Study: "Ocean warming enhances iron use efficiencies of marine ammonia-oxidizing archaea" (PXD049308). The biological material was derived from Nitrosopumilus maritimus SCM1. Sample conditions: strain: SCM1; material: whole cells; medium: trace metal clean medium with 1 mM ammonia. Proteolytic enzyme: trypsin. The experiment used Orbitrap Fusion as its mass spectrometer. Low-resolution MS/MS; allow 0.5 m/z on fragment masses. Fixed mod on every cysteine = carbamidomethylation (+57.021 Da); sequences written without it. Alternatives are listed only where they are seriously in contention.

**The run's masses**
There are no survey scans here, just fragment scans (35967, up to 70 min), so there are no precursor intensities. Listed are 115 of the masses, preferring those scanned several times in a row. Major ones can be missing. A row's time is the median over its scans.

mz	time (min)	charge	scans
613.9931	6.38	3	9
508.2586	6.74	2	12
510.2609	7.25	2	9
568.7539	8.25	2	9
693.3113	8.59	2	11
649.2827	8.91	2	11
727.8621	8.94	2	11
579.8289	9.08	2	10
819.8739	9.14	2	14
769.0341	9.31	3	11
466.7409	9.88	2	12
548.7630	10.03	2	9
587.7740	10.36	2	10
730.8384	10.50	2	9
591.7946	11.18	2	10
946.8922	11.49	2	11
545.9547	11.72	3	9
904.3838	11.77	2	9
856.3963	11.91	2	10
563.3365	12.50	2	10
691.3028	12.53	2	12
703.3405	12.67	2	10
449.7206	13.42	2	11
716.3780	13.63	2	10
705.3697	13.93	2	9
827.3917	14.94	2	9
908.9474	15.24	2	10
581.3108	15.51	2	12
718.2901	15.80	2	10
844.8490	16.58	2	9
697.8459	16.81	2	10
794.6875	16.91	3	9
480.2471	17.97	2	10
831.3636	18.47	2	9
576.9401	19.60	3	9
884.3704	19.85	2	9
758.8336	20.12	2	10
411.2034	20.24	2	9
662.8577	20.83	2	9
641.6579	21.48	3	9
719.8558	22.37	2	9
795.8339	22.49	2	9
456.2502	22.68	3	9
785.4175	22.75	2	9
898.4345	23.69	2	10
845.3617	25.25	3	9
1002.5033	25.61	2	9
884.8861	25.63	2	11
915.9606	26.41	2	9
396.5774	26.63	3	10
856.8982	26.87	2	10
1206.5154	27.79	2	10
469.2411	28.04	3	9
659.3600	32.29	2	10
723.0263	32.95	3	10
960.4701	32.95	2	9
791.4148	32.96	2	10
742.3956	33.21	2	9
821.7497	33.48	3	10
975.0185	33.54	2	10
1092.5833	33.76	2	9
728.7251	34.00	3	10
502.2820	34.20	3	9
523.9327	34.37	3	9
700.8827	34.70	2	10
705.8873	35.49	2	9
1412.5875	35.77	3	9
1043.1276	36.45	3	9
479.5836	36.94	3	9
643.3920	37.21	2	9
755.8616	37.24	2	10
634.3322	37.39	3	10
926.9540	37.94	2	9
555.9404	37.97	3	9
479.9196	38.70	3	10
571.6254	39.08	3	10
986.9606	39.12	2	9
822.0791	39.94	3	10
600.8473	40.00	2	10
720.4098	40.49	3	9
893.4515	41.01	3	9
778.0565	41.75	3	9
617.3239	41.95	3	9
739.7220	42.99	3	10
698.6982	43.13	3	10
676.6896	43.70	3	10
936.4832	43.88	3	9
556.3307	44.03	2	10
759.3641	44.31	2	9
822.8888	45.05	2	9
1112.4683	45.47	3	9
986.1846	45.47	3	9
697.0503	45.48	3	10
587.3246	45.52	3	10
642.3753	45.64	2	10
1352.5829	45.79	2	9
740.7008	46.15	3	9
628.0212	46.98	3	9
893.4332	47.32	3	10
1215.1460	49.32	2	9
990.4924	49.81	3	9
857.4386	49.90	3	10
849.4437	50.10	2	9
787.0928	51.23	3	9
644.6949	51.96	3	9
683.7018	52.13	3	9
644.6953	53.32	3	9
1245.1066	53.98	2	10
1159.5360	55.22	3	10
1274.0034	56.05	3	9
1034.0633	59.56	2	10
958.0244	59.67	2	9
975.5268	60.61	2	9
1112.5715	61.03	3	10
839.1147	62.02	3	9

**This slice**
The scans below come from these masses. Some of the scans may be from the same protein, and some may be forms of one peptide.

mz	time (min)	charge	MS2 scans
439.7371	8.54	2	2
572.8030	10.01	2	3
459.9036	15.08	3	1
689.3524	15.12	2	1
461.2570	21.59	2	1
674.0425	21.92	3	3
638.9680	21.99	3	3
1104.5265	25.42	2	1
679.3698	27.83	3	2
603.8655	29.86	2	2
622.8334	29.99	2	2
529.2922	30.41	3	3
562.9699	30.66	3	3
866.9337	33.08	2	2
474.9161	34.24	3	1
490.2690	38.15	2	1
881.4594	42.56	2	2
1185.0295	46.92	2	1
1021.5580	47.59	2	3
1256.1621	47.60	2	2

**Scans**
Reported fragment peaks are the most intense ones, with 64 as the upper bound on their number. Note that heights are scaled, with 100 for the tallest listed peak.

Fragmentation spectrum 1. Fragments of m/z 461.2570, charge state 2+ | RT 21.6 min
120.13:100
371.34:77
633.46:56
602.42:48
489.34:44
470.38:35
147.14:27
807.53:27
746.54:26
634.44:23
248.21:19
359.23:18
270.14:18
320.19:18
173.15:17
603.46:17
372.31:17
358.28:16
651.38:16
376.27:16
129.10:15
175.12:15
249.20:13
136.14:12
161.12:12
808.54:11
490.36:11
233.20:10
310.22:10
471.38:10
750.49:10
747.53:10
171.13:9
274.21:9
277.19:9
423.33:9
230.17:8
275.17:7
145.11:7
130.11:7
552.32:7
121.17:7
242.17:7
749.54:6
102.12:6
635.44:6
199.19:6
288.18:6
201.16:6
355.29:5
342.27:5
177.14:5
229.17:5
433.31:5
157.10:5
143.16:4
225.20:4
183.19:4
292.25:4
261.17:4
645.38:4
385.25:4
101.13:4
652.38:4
Ions assigned: y1 at 147.14; y2 at 248.21; y3 at 376.27; y4 at 489.34; y5 at 602.42; y6 at 749.54; b2 at 173.15; b3 at 320.19; b4 at 433.31; y1-H2O at 129.10; y2-H2O at 230.17; y3-H2O at 358.28; y3-NH3 at 359.23; a2 at 145.11; a3 at 292.25; imm. F at 120.13; y4 M+1 at 490.36; y5 M+1 at 603.46
Interpretation: DGFLIQTK
How sure: very strong
Source protein: Uncharacterized protein (Nmar_0453, A9A163)

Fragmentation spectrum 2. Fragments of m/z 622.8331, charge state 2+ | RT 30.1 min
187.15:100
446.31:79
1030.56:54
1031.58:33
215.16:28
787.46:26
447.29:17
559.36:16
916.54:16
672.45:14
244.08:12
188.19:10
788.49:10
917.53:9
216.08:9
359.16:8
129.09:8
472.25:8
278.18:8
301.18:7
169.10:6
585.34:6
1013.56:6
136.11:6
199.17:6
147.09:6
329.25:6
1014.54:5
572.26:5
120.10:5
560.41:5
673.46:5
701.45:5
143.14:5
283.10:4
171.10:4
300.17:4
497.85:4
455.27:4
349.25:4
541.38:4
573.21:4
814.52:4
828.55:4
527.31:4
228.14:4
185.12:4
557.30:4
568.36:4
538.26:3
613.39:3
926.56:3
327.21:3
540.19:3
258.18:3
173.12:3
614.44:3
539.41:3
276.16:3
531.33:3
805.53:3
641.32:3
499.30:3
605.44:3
Ions assigned: y1 at 147.09; y2 at 278.18; y3 at 349.25; y4 at 446.31; y5 at 559.36; y6 at 672.45; y7 at 787.46; y8 at 916.54; y9 at 1030.56; b2 at 215.16; b3 at 329.25; y1-H2O at 129.09; y5-H2O at 541.38; y9-NH3 at 1013.56; a2 at 187.15; a3 at 301.18; y4 M+1 at 447.29; y5 M+1 at 560.41; y6 M+1 at 673.46; y7 M+1 at 788.49; y8 M+1 at 917.53; y9 M+1 at 1031.58
Interpretation: TLNEDLLPAMK
How sure: very strong
Source protein: Methionine synthase (Nmar_1267, A9A1I4)

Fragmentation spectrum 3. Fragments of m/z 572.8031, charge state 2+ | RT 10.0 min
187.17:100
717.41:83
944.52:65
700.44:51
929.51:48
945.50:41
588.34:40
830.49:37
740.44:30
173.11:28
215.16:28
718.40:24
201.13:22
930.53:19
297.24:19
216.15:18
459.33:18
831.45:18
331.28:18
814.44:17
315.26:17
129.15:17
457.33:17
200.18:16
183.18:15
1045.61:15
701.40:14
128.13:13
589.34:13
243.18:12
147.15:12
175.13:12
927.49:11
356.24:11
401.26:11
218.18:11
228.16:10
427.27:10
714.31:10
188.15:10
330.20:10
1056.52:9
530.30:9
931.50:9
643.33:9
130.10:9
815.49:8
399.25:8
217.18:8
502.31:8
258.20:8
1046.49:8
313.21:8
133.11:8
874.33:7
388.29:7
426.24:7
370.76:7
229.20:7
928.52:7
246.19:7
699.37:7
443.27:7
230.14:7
Ions assigned: y1 at 175.13; y6 at 588.34; b3 at 330.20; b3-NH3 at 313.21; b4-H2O at 426.24; b4-NH3 at 427.27; y6 M+1 at 589.34
Interpretation: SELNLDAGGLR
How sure: strong
Alternative assignments: SLENLDAGGLR (very weak)
The order of two neighbouring residues is in doubt.
Source protein: Methionine synthase (Nmar_1267, A9A1I4)

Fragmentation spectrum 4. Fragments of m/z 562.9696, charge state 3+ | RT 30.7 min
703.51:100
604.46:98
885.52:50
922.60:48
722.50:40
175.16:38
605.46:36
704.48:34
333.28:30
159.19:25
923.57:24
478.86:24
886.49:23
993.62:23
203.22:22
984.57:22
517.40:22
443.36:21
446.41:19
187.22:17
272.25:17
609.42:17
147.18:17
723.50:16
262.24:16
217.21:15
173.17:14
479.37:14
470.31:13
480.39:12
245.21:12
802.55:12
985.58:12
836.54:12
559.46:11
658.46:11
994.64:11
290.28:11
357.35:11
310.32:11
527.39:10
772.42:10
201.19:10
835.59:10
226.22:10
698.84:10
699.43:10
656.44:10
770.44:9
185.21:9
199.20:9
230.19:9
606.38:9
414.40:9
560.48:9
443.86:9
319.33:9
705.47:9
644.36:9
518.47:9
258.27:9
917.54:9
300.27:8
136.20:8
Ions assigned: y1 at 147.18; y2 at 262.24; y3 at 333.28; y4 at 446.41; y5 at 517.40; y6 at 604.46; y7 at 703.51; y8 at 802.55; y9 at 917.54; b3 at 357.35; b4 at 414.40; b5 at 527.39; b6 at 656.44; b7 at 770.44; b8 at 885.52; b8++ at 443.36; b9 at 984.57; y2-NH3 at 245.21; y5 M+1 at 518.47; y6 M+1 at 605.46; y7 M+1 at 704.48; b8 M+1 at 886.49; b9 M+1 at 985.58
Interpretation: LKDGIENDVVSAIADK
How sure: very strong
Source protein: Methionine synthase (Nmar_1267, A9A1I4)

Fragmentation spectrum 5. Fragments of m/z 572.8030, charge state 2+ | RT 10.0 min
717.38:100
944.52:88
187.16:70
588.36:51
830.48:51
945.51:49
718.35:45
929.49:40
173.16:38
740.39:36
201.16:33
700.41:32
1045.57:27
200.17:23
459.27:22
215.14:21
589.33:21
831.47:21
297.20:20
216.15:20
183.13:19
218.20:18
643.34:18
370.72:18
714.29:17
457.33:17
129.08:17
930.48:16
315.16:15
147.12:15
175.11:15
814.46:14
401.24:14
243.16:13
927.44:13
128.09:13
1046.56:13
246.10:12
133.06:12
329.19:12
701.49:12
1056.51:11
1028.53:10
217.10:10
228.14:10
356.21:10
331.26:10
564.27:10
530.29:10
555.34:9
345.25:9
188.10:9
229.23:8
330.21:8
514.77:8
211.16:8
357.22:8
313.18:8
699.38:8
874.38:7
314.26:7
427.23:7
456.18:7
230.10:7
Ions assigned: y1 at 175.11; y3 at 345.25; y6 at 588.36; b3-NH3 at 313.18; b4-NH3 at 427.23; y6 M+1 at 589.33
Interpretation: SELNLDAGGLR
How sure: moderate
Alternative assignments: SLENLDAGGLR (very weak)
The order of two neighbouring residues is in doubt.
Source protein: Methionine synthase (Nmar_1267, A9A1I4), if the peptide is right

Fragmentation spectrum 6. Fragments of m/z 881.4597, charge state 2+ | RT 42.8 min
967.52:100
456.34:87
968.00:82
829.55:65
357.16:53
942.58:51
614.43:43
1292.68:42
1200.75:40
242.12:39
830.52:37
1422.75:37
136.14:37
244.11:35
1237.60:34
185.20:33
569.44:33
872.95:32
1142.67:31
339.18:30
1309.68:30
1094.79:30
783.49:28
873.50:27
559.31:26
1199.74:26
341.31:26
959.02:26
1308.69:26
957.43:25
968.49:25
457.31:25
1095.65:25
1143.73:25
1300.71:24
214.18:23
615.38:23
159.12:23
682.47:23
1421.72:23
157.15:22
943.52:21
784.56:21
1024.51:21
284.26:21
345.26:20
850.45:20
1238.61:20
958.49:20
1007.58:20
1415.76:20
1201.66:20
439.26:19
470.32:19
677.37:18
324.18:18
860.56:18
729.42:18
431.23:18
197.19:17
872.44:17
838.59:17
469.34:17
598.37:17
Ions assigned: y3 at 345.26; y5 at 559.31; y7 at 729.42; y9 at 1007.58; y11 at 1237.60; y12 at 1308.69; y13 at 1421.72; b2 at 242.12; b3 at 341.31; y1-H2O at 157.15; b3-NH3 at 324.18; a2 or y2-H2O at 214.18; precursor-H2O++ at 872.44; imm. Y at 136.14; y11 M+1 at 1238.61
Interpretation: QLVLADDYDGLVDLGR
How sure: strong
Source protein: Methionine synthase (Nmar_1267, A9A1I4)

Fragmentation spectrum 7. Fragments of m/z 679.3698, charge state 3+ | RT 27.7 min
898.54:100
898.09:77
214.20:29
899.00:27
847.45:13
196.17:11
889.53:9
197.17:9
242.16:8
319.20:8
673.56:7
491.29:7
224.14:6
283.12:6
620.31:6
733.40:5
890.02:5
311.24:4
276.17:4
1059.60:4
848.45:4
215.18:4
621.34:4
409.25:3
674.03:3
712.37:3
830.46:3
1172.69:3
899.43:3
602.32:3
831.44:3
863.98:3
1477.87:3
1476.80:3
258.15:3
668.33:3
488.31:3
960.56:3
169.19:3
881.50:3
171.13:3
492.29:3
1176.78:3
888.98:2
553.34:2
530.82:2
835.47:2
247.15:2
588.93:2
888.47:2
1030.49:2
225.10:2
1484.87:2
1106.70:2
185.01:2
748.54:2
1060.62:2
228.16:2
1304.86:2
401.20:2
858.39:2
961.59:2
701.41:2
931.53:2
Ions assigned: y3 at 319.20; y5 at 491.29; y6 at 620.31; y7 at 733.40; y8 at 847.45; y9 at 960.56; y14 at 1484.87; y17++ at 898.09; b2 at 242.16; y6-H2O at 602.32; y8-NH3 at 830.46; y10-NH3 at 1030.49; y17-H2O++ at 888.98; b2-H2O at 224.14; b10-NH3 at 1059.60; b11-NH3 at 1172.69; a2 at 214.20; a3 at 311.24; y5 M+1 at 492.29; y8 M+1 at 848.45; y9 M+1 at 961.59; b10-NH3 M+1 at 1060.62
Interpretation: QIPGRPIINSINLEGDGSR
How sure: very strong
Source protein: Methionine synthase (Nmar_1267, A9A1I4)

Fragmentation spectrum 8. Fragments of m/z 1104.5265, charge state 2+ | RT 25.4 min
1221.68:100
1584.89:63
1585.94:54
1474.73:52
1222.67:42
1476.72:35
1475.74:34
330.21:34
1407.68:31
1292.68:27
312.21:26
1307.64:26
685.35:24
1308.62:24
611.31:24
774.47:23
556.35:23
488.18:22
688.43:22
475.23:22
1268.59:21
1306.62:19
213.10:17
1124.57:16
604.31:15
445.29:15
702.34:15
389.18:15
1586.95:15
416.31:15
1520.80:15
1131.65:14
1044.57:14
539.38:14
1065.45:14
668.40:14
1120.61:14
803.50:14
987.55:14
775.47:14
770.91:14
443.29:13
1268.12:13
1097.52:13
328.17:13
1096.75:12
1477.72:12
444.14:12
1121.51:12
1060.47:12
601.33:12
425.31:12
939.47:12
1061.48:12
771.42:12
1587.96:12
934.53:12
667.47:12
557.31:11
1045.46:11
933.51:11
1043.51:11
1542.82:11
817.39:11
Ions assigned: y4 at 416.31; y6 at 668.40; y10 at 1124.57; y11 at 1221.68; y11++ at 611.31; y12 at 1292.68; y13 at 1407.68; y14 at 1520.80; b4 at 389.18; b5 at 488.18; b6 at 601.33; b7 at 688.43; b10 at 987.55; y11 M+1 at 1222.67
Interpretation: DTDGVLSLDAPPEETHDGAIR
How sure: very strong
Source protein: Methionine synthase (Nmar_1267, A9A1I4)

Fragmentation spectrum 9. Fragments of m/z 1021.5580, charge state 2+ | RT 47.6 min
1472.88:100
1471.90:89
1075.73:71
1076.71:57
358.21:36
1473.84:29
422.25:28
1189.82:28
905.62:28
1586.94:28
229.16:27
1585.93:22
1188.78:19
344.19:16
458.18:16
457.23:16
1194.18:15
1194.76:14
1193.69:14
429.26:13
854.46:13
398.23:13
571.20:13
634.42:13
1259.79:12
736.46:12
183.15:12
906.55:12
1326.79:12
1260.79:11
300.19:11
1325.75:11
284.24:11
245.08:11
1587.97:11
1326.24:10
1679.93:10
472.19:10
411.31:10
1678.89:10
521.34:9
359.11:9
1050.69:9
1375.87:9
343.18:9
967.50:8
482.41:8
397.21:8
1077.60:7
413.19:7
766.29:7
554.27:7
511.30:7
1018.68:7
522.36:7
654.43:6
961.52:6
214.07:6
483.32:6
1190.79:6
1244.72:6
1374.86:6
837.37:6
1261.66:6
Ions assigned: y4 at 422.25; y5 at 521.34; y6 at 634.42; y9 at 905.62; y10 at 1018.68; y11 at 1075.73; y12 at 1188.78; y13 at 1259.79; y14 at 1374.86; y15 at 1471.90; y15++ at 736.46; y16 at 1585.93; b2 at 229.16; b3 at 358.21; b4 at 457.23; b5 at 571.20; b8 at 854.46; b9 at 967.50; b5-NH3 at 554.27; b7-NH3 at 766.29; b8-NH3 at 837.37; a4 at 429.26; b3 M+1 at 359.11; y9 M+1 at 906.55; y11 M+1 at 1076.71; y13 M+1 at 1260.79; y15 M+1 at 1472.88
Interpretation: IDEVNPDAIGLSALLVSTSK
How sure: very strong
Source protein: Methionine synthase (Nmar_1267, A9A1I4)

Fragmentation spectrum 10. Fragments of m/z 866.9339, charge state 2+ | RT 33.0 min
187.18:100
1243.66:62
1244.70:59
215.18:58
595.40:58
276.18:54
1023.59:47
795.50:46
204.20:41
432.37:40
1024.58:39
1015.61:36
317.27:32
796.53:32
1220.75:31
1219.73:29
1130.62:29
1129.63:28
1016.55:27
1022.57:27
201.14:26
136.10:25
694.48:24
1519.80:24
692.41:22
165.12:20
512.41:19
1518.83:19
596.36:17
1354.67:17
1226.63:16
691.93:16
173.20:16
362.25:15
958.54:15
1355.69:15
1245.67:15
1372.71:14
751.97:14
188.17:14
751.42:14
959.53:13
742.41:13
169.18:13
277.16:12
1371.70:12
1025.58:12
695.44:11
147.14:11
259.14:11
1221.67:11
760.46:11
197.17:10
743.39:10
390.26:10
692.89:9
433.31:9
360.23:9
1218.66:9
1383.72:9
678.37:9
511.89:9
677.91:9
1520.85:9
Ions assigned: y1 at 147.14; y2 at 204.20; y3 at 317.27; y4 at 432.37; y5 at 595.40; y6 at 694.48; y7 at 795.50; y8 at 958.54; y9 at 1015.61; y10 at 1129.63; y11 at 1243.66; y12 at 1371.70; y13 at 1518.83; b2 at 215.18; b3 at 362.25; y11-NH3 at 1226.63; y12-NH3 at 1354.67; b2-H2O at 197.17; b9-NH3 at 1022.57; a2 at 187.18; imm. Y at 136.10; y4 M+1 at 433.31; y5 M+1 at 596.36; y6 M+1 at 695.44; y9 M+1 at 1016.55; y11 M+1 at 1244.70; y12-NH3 M+1 at 1355.69
Interpretation: TIFQNNGYTVYDLGK
How sure: very strong
Source protein: Methionine synthase (Nmar_1267, A9A1I4)

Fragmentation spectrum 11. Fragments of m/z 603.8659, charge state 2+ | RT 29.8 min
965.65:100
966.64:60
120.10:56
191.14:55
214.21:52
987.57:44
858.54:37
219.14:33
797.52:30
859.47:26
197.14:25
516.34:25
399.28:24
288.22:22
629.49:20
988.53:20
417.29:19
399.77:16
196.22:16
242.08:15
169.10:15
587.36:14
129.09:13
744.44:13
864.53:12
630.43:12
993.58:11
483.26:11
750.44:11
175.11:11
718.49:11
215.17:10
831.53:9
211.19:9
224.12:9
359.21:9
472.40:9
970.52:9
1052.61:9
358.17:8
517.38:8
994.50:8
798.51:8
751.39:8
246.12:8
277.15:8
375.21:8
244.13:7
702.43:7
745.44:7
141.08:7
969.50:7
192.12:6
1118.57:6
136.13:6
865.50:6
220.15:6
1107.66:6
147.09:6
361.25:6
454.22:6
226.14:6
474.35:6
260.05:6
Ions assigned: y1 at 175.11; y3 at 361.25; y4 at 474.35; y5 at 587.36; y7 at 797.52; y7++ at 399.28; y9 at 965.65; y9++ at 483.26; b2 at 242.08; b2-H2O at 224.12; a2 at 214.21; y7 M+1 at 798.51; y9 M+1 at 966.64
Interpretation: QIPAPLIIGER
How sure: very strong
Source protein: Methionine synthase (Nmar_1267, A9A1I4)

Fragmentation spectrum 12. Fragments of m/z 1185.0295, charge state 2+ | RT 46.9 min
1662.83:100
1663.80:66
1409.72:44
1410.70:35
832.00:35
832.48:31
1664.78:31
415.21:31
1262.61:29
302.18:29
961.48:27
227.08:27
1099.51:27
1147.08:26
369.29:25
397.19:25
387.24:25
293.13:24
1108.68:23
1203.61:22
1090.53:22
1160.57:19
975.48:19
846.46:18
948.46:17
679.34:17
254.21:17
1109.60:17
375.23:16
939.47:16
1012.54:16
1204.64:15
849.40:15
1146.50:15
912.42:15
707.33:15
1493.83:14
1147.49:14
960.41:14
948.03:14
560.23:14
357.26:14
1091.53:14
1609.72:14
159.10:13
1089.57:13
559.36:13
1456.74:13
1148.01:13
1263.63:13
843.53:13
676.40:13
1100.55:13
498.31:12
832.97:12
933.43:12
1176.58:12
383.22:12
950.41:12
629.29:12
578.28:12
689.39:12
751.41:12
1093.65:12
Ions assigned: y8 at 939.47; y9 at 1099.51; y10 at 1262.61; y11 at 1409.72; y14 at 1662.83; y14++ at 832.00; b3 at 302.18; b4 at 415.21; b5 at 578.28; b6 at 707.33; b9 at 960.41; b2-H2O at 227.08; b4-H2O at 397.19; b5-H2O at 560.23; b6-H2O at 689.39; b8-H2O at 843.53; b10-H2O at 1089.57; a4 at 387.24; a6 at 679.34; y9 M+1 at 1100.55; y10 M+1 at 1263.63; y11 M+1 at 1410.70; y14 M+1 at 1663.80
Interpretation: EDGIYEPGVFYCNTMFEGLK
How sure: strong
Source protein: Methionine synthase (Nmar_1267, A9A1I4)

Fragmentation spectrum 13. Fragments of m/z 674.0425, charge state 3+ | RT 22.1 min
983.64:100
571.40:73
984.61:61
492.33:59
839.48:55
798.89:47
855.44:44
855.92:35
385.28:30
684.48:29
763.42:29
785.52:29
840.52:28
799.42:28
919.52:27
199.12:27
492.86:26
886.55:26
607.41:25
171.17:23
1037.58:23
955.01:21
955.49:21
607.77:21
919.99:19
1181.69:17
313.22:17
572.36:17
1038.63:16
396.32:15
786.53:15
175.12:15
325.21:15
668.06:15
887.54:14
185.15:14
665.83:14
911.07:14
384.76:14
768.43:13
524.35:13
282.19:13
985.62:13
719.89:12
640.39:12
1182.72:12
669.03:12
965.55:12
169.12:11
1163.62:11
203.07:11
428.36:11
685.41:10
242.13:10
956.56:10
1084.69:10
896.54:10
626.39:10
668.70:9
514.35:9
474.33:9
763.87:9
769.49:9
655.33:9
Ions assigned: y3 at 385.28; y4 at 514.35; y5 at 571.40; y6 at 684.48; y7 at 785.52; y8 at 886.55; y9 at 983.64; y9++ at 492.33; y10 at 1084.69; y11 at 1181.69; b2 at 203.07; b6 at 640.39; b7 at 768.43; b7++ at 384.76; b8 at 839.48; b10 at 1037.58; b2-H2O at 185.15; b5-NH3 at 524.35; y1 or a2 at 175.12; precursor-H2O+++ at 668.06; y5 M+1 at 572.36; y6 M+1 at 685.41; y7 M+1 at 786.53; b8 M+1 at 840.52; y8 M+1 at 887.54; y9 M+1 at 984.61; b10 M+1 at 1038.63; y11 M+1 at 1182.72
Interpretation: SDIKPVQAPTPTTIGEPIR
How sure: very strong
Source protein: Methionine synthase (Nmar_1267, A9A1I4)

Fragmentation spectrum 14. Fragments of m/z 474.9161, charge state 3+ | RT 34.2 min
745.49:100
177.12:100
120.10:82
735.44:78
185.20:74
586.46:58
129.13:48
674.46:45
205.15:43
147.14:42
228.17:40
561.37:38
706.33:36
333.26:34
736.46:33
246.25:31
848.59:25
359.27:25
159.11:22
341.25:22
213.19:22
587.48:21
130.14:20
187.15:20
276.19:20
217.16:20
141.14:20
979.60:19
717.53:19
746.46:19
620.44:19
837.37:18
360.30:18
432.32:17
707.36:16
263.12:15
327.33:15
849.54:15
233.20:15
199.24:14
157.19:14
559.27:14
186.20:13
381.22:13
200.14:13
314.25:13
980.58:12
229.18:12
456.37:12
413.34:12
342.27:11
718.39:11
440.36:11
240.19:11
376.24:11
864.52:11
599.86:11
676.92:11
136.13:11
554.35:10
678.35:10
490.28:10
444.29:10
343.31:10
Ions assigned: y1 at 147.14; y2 at 246.25; y3 at 359.27; y5 at 586.46; y6 at 717.53; y7 at 864.52; y8 at 979.60; y8++ at 490.28; y9++ at 554.35; b2 at 187.15; b4 at 444.29; b5 at 559.27; b6 at 706.33; b7 at 837.37; y1-H2O at 129.13; y2-H2O at 228.17; y3-H2O at 341.25; a2 at 159.11; imm. F at 120.10; y5 M+1 at 587.48; b6 M+1 at 707.36; y6 M+1 at 718.39; y8 M+1 at 980.58
Interpretation: ADEKDFMLNLVK
How sure: very strong
Source protein: Methionine synthase (Nmar_1267, A9A1I4)

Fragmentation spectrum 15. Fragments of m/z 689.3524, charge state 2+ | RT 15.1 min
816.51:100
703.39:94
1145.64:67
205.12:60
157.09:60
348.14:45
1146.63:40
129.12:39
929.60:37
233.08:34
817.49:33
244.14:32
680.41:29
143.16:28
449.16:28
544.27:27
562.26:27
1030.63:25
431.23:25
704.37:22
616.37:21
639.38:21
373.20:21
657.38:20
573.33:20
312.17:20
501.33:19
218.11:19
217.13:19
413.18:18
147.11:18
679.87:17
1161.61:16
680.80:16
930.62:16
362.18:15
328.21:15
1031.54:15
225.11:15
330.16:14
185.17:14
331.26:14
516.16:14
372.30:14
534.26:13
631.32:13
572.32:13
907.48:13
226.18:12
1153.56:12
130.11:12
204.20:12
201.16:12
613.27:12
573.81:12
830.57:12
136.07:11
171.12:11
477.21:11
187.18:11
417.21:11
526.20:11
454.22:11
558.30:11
Ions assigned: y1 at 147.11; y2 at 244.14; y3 at 372.30; y4 at 501.33; y5 at 616.37; y6 at 703.39; y7 at 816.51; y8 at 929.60; y9 at 1030.63; y10 at 1145.64; y10++ at 573.33; b2 at 233.08; b3 at 348.14; b4 at 449.16; b5 at 562.26; y1-H2O at 129.12; b3-H2O at 330.16; b4-H2O at 431.23; b5-H2O at 544.27; b6-H2O at 657.38; a2 at 205.12; a5 at 534.26; precursor-H2O++ at 680.41; y6 M+1 at 704.37; y7 M+1 at 817.49; y8 M+1 at 930.62; y9 M+1 at 1031.54; y10 M+1 at 1146.63
Interpretation: TMDTLISDEKPK
How sure: very strong
Source protein: Methionine synthase (Nmar_1267, A9A1I4)

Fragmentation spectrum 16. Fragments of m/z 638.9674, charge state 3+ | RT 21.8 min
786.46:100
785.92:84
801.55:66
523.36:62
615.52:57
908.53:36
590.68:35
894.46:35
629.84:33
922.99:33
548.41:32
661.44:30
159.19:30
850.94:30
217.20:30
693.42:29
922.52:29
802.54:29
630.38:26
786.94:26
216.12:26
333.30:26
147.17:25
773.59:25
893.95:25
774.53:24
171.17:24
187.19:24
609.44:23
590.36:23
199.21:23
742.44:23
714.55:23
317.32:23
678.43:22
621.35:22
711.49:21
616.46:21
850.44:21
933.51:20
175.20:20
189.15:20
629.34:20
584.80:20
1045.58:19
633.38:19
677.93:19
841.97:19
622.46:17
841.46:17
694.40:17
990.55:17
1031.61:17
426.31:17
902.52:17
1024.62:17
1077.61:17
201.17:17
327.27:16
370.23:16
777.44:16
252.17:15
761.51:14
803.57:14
Ions assigned: y1 at 147.17; y2 at 333.30; y4 at 548.41; y5 at 661.44; y6 at 774.53; y7 at 902.52; y8 at 1031.61; y9++ at 584.80; y11++ at 677.93; y12++ at 742.44; y13++ at 785.92; y14++ at 850.44; y15++ at 893.95; y16++ at 922.52; y16+++ at 615.52; b3 at 216.12; imm. W at 159.19
Interpretation: AGSESEADHEQLLSQWK
How sure: very strong
Source protein: Methionine synthase (Nmar_1267, A9A1I4)

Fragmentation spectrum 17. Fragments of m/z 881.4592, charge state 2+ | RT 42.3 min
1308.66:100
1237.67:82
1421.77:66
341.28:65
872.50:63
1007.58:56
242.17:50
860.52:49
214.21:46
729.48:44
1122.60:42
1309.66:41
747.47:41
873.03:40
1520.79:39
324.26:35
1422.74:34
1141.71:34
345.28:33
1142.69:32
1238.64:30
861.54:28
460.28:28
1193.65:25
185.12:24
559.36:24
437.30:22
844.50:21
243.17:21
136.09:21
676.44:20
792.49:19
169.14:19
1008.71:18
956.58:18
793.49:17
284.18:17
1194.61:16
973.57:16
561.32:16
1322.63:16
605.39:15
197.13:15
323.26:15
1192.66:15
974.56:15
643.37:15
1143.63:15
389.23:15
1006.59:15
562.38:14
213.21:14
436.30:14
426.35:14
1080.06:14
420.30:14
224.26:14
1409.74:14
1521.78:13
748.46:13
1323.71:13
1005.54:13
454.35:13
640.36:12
Same precursor as scan 6 and at about the same time. Recurring here: that scan's b3, y3, y5, y7, y9, y11, y12 and y13.
Ions assigned: y3 at 345.28; y4 at 460.28; y5 at 559.36; y7 at 729.48; y8 at 844.50; y9 at 1007.58; y10 at 1122.60; y11 at 1237.67; y12 at 1308.66; y13 at 1421.77; y14 at 1520.79; b2 at 242.17; b3 at 341.28; b4 at 454.35; b6 at 640.36; b2-H2O at 224.26; b3-H2O at 323.26; b3-NH3 at 324.26; b4-H2O at 436.30; b4-NH3 at 437.30; a2 at 214.21; a4 at 426.35; a9 at 1005.54; precursor-H2O++ at 872.50; imm. Y at 136.09; y9 M+1 at 1008.71; y11 M+1 at 1238.64; y12 M+1 at 1309.66; y13 M+1 at 1422.74; y14 M+1 at 1521.78
Interpretation: QLVLADDYDGLVDLGR
How sure: very strong
Source protein: Methionine synthase (Nmar_1267, A9A1I4)

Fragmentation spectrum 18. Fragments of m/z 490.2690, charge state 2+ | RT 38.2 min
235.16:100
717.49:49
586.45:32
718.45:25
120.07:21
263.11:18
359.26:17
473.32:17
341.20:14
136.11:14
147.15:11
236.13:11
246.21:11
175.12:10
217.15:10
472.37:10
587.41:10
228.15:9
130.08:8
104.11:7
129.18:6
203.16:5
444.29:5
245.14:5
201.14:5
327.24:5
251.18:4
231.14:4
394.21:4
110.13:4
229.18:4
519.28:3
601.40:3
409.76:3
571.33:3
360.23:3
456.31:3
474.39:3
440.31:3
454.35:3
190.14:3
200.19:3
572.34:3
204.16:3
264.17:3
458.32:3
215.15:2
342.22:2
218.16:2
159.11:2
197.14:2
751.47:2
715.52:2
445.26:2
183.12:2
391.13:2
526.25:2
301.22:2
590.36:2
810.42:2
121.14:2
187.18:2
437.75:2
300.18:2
Relative to scan 14, the neutral mass is about 443.20 Da lighter. Shared peaks include that scan's y1, y2, y3, y5 and y6. Shifted by that mass: that scan's b6 to 263.11 (b2 here), b7 to 394.21 (b3 here).
Ions assigned: y1 at 147.15; y2 at 246.21; y3 at 359.26; y4 at 473.32; y5 at 586.45; y6 at 717.49; b2 at 263.11; b3 at 394.21; y1-H2O at 129.18; y1-NH3 at 130.08; y2-H2O at 228.15; y3-H2O at 341.20; y4-NH3 at 456.31; b2-H2O at 245.14; a2 at 235.16; imm. M at 104.11; imm. F at 120.07; y3 M+1 at 360.23; y4 M+1 at 474.39; y5 M+1 at 587.41; y6 M+1 at 718.45
Interpretation: DFMLNLVK
How sure: very strong
Source protein: Methionine synthase (Nmar_1267, A9A1I4)

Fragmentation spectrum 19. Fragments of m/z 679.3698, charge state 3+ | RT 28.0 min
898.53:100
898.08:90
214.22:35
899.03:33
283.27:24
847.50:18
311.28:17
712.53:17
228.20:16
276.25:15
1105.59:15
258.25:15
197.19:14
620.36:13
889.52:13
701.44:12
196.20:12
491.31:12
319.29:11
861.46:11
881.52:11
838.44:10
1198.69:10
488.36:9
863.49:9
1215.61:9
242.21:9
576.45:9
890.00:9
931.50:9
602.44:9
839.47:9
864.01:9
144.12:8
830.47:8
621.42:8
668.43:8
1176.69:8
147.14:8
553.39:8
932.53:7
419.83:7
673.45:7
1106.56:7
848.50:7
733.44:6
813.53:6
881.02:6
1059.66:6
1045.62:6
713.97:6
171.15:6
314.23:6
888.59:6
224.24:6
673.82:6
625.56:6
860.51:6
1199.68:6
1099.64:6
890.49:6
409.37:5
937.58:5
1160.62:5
Same precursor as scan 7 and at about the same time. Shared peaks include scan 7's b2, y3, y5, y6, y7, y8 and y17++.
Ions assigned: y3 at 319.29; y5 at 491.31; y6 at 620.36; y7 at 733.44; y8 at 847.50; y17++ at 898.08; b2 at 242.21; b18++ at 931.50; y6-H2O at 602.44; y8-NH3 at 830.47; b2-H2O at 224.24; b10-NH3 at 1059.66; a2 at 214.22; a3 at 311.28; y8 M+1 at 848.50
Interpretation: QIPGRPIINSINLEGDGSR
How sure: strong
Source protein: Methionine synthase (Nmar_1267, A9A1I4)

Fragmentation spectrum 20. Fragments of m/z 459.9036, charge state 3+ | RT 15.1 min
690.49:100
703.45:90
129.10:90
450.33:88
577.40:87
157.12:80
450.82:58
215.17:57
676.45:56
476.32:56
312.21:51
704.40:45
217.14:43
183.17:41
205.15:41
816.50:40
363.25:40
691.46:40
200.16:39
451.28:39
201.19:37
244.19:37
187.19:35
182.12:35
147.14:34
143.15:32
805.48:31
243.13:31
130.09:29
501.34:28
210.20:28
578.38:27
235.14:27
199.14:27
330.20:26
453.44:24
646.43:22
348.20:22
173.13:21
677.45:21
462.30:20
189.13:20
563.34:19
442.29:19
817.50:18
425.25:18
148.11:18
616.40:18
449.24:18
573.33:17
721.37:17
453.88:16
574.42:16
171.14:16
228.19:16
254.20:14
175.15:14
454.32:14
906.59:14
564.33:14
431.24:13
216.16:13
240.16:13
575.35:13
The same neutral mass as scan 15, in a different charge state and at about the same time. Recurring here: scan 15's b4, y1, y2, y4, y5, y6, y7 and y10++.
Ions assigned: y1 at 147.14; y2 at 244.19; y4 at 501.34; y5 at 616.40; y6 at 703.45; y7 at 816.50; y10++ at 573.33; b3 at 348.20; b4 at 449.24; y1-H2O at 129.10; b3-H2O at 330.20; b4-H2O at 431.24; a2 at 205.15; y6 M+1 at 704.40; y7 M+1 at 817.50
Interpretation: TMDTLISDEKPK
How sure: very strong
Source protein: Methionine synthase (Nmar_1267, A9A1I4)

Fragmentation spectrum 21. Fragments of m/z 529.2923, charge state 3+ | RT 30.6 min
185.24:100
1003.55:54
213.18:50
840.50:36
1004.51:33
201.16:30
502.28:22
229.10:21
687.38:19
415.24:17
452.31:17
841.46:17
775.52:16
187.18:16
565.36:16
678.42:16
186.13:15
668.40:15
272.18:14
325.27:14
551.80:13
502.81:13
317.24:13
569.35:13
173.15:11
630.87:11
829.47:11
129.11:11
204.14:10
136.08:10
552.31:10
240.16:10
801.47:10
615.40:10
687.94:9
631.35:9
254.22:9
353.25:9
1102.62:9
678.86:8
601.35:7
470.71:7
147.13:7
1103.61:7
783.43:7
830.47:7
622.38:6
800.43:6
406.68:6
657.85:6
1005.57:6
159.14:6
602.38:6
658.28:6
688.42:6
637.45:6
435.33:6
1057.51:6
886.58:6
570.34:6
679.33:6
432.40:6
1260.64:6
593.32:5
Ions assigned: y1 at 147.13; y2 at 204.14; y3 at 317.24; y3++ at 159.14; y4 at 432.40; y5 at 569.35; y6 at 668.40; y7 at 783.43; y8 at 840.50; y9 at 1003.55; y9++ at 502.28; y10 at 1102.62; y10++ at 551.80; y12 at 1260.64; y12++ at 630.87; y13++ at 687.38; b2 at 213.18; y1-H2O at 129.11; y2-NH3 at 187.18; y11-H2O++ at 593.32; y13-H2O++ at 678.42; b6-H2O at 565.36; a2 at 185.24; imm. Y at 136.08; y5 M+1 at 570.34; y8 M+1 at 841.46; y9 M+1 at 1004.51; y10 M+1 at 1103.61
Interpretation: LVLGTVYGDVHDIGK
How sure: very strong
Source protein: Methionine synthase (Nmar_1267, A9A1I4)

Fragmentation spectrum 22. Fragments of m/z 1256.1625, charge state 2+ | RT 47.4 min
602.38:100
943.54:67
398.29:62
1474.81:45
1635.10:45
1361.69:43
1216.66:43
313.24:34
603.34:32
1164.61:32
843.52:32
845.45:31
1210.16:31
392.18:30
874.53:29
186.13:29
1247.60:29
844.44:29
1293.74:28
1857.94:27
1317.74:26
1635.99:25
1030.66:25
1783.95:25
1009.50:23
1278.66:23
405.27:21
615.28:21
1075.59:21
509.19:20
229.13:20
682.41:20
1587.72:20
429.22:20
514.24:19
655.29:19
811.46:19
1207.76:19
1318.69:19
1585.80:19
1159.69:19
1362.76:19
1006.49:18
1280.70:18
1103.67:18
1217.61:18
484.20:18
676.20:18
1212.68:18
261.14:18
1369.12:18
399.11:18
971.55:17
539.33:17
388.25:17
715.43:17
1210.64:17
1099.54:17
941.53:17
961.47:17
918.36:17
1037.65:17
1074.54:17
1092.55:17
Ions assigned: y9 at 943.54; y11 at 1159.69; y13 at 1361.69; y14 at 1474.81; y17 at 1783.95; y21++ at 1099.54; b10 at 1037.65; y2-NH3 at 229.13; a5 at 514.24; a10 at 1009.50; y13 M+1 at 1362.76
Interpretation: LSLEVDAPLVIDSTDPDVIDASVK
How sure: strong
Source protein: Methionine synthase (Nmar_1267, A9A1I4)

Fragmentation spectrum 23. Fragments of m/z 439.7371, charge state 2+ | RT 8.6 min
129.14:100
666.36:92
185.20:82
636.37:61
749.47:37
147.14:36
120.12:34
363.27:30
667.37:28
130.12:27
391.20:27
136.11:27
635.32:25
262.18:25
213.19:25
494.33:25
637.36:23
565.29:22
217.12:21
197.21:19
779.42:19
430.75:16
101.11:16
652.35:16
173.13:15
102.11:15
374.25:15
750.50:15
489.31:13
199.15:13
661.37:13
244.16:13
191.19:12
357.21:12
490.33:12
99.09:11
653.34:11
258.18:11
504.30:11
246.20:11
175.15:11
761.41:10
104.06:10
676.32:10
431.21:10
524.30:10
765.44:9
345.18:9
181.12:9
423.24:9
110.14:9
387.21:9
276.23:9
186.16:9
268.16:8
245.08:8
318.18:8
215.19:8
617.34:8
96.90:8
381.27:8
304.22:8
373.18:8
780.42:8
Ions assigned: y1 at 147.14; y2 at 262.18; y3 at 363.27; y4 at 494.33; y5 at 565.29; y6 at 666.36; y7 at 779.42; b2 at 213.19; b6 at 617.34; y1-H2O at 129.14; y2-H2O at 244.16; y3-H2O at 345.18; y7-H2O at 761.41; y7-H2O++ at 381.27; a2 at 185.20; precursor-H2O++ at 430.75; imm. M at 104.06; y6 M+1 at 667.37; y7 M+1 at 780.42
Interpretation: VLTAMTDK
How sure: very strong
Source protein: Uncharacterized protein (Nmar_0453, A9A163)

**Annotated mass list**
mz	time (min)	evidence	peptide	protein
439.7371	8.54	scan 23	VLTAMTDK	Uncharacterized protein (A9A163)
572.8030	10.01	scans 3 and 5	SELNLDAGGLR	Methionine synthase (A9A1I4)
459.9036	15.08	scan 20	TMDTLISDEKPK	Methionine synthase (A9A1I4)
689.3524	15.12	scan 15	TMDTLISDEKPK	Methionine synthase (A9A1I4)
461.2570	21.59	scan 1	DGFLIQTK	Uncharacterized protein (A9A163)
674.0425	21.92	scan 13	SDIKPVQAPTPTTIGEPIR	Methionine synthase (A9A1I4)
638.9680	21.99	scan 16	AGSESEADHEQLLSQWK	Methionine synthase (A9A1I4)
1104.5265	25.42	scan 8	DTDGVLSLDAPPEETHDGAIR	Methionine synthase (A9A1I4)
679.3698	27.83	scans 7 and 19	QIPGRPIINSINLEGDGSR	Methionine synthase (A9A1I4)
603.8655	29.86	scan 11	QIPAPLIIGER	Methionine synthase (A9A1I4)
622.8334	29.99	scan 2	TLNEDLLPAMK	Methionine synthase (A9A1I4)
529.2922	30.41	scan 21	LVLGTVYGDVHDIGK	Methionine synthase (A9A1I4)
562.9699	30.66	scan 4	LKDGIENDVVSAIADK	Methionine synthase (A9A1I4)
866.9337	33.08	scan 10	TIFQNNGYTVYDLGK	Methionine synthase (A9A1I4)
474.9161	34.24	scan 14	ADEKDFMLNLVK	Methionine synthase (A9A1I4)
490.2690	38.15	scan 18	DFMLNLVK	Methionine synthase (A9A1I4)
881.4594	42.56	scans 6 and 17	QLVLADDYDGLVDLGR	Methionine synthase (A9A1I4)
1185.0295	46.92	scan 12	EDGIYEPGVFYCNTMFEGLK	Methionine synthase (A9A1I4)
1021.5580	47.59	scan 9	IDEVNPDAIGLSALLVSTSK	Methionine synthase (A9A1I4)
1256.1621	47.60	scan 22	LSLEVDAPLVIDSTDPDVIDASVK	Methionine synthase (A9A1I4)

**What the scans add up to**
- Scans 1 and 23: 2 peptides of Uncharacterized protein (Nmar_0453, A9A163). These scans cover residues 110-117 and 145-152 of its 201 residues.
- Scans 2, 3, 4, 6, 7, 8, 9, 10, 11, 12, 13, 14, 15, 16, 17, 18, 19, 20, 21 and 22: 17 peptides of Methionine synthase (Nmar_1267, A9A1I4). These scans cover residues 17-27, 38-53, 73-84, 86-128, 329-344, 353-384, 429-443, 448-462, 473-492, 528-559, 587-605, 636-652 and 765-775 of its 832 residues. Scan 5 may belong here too.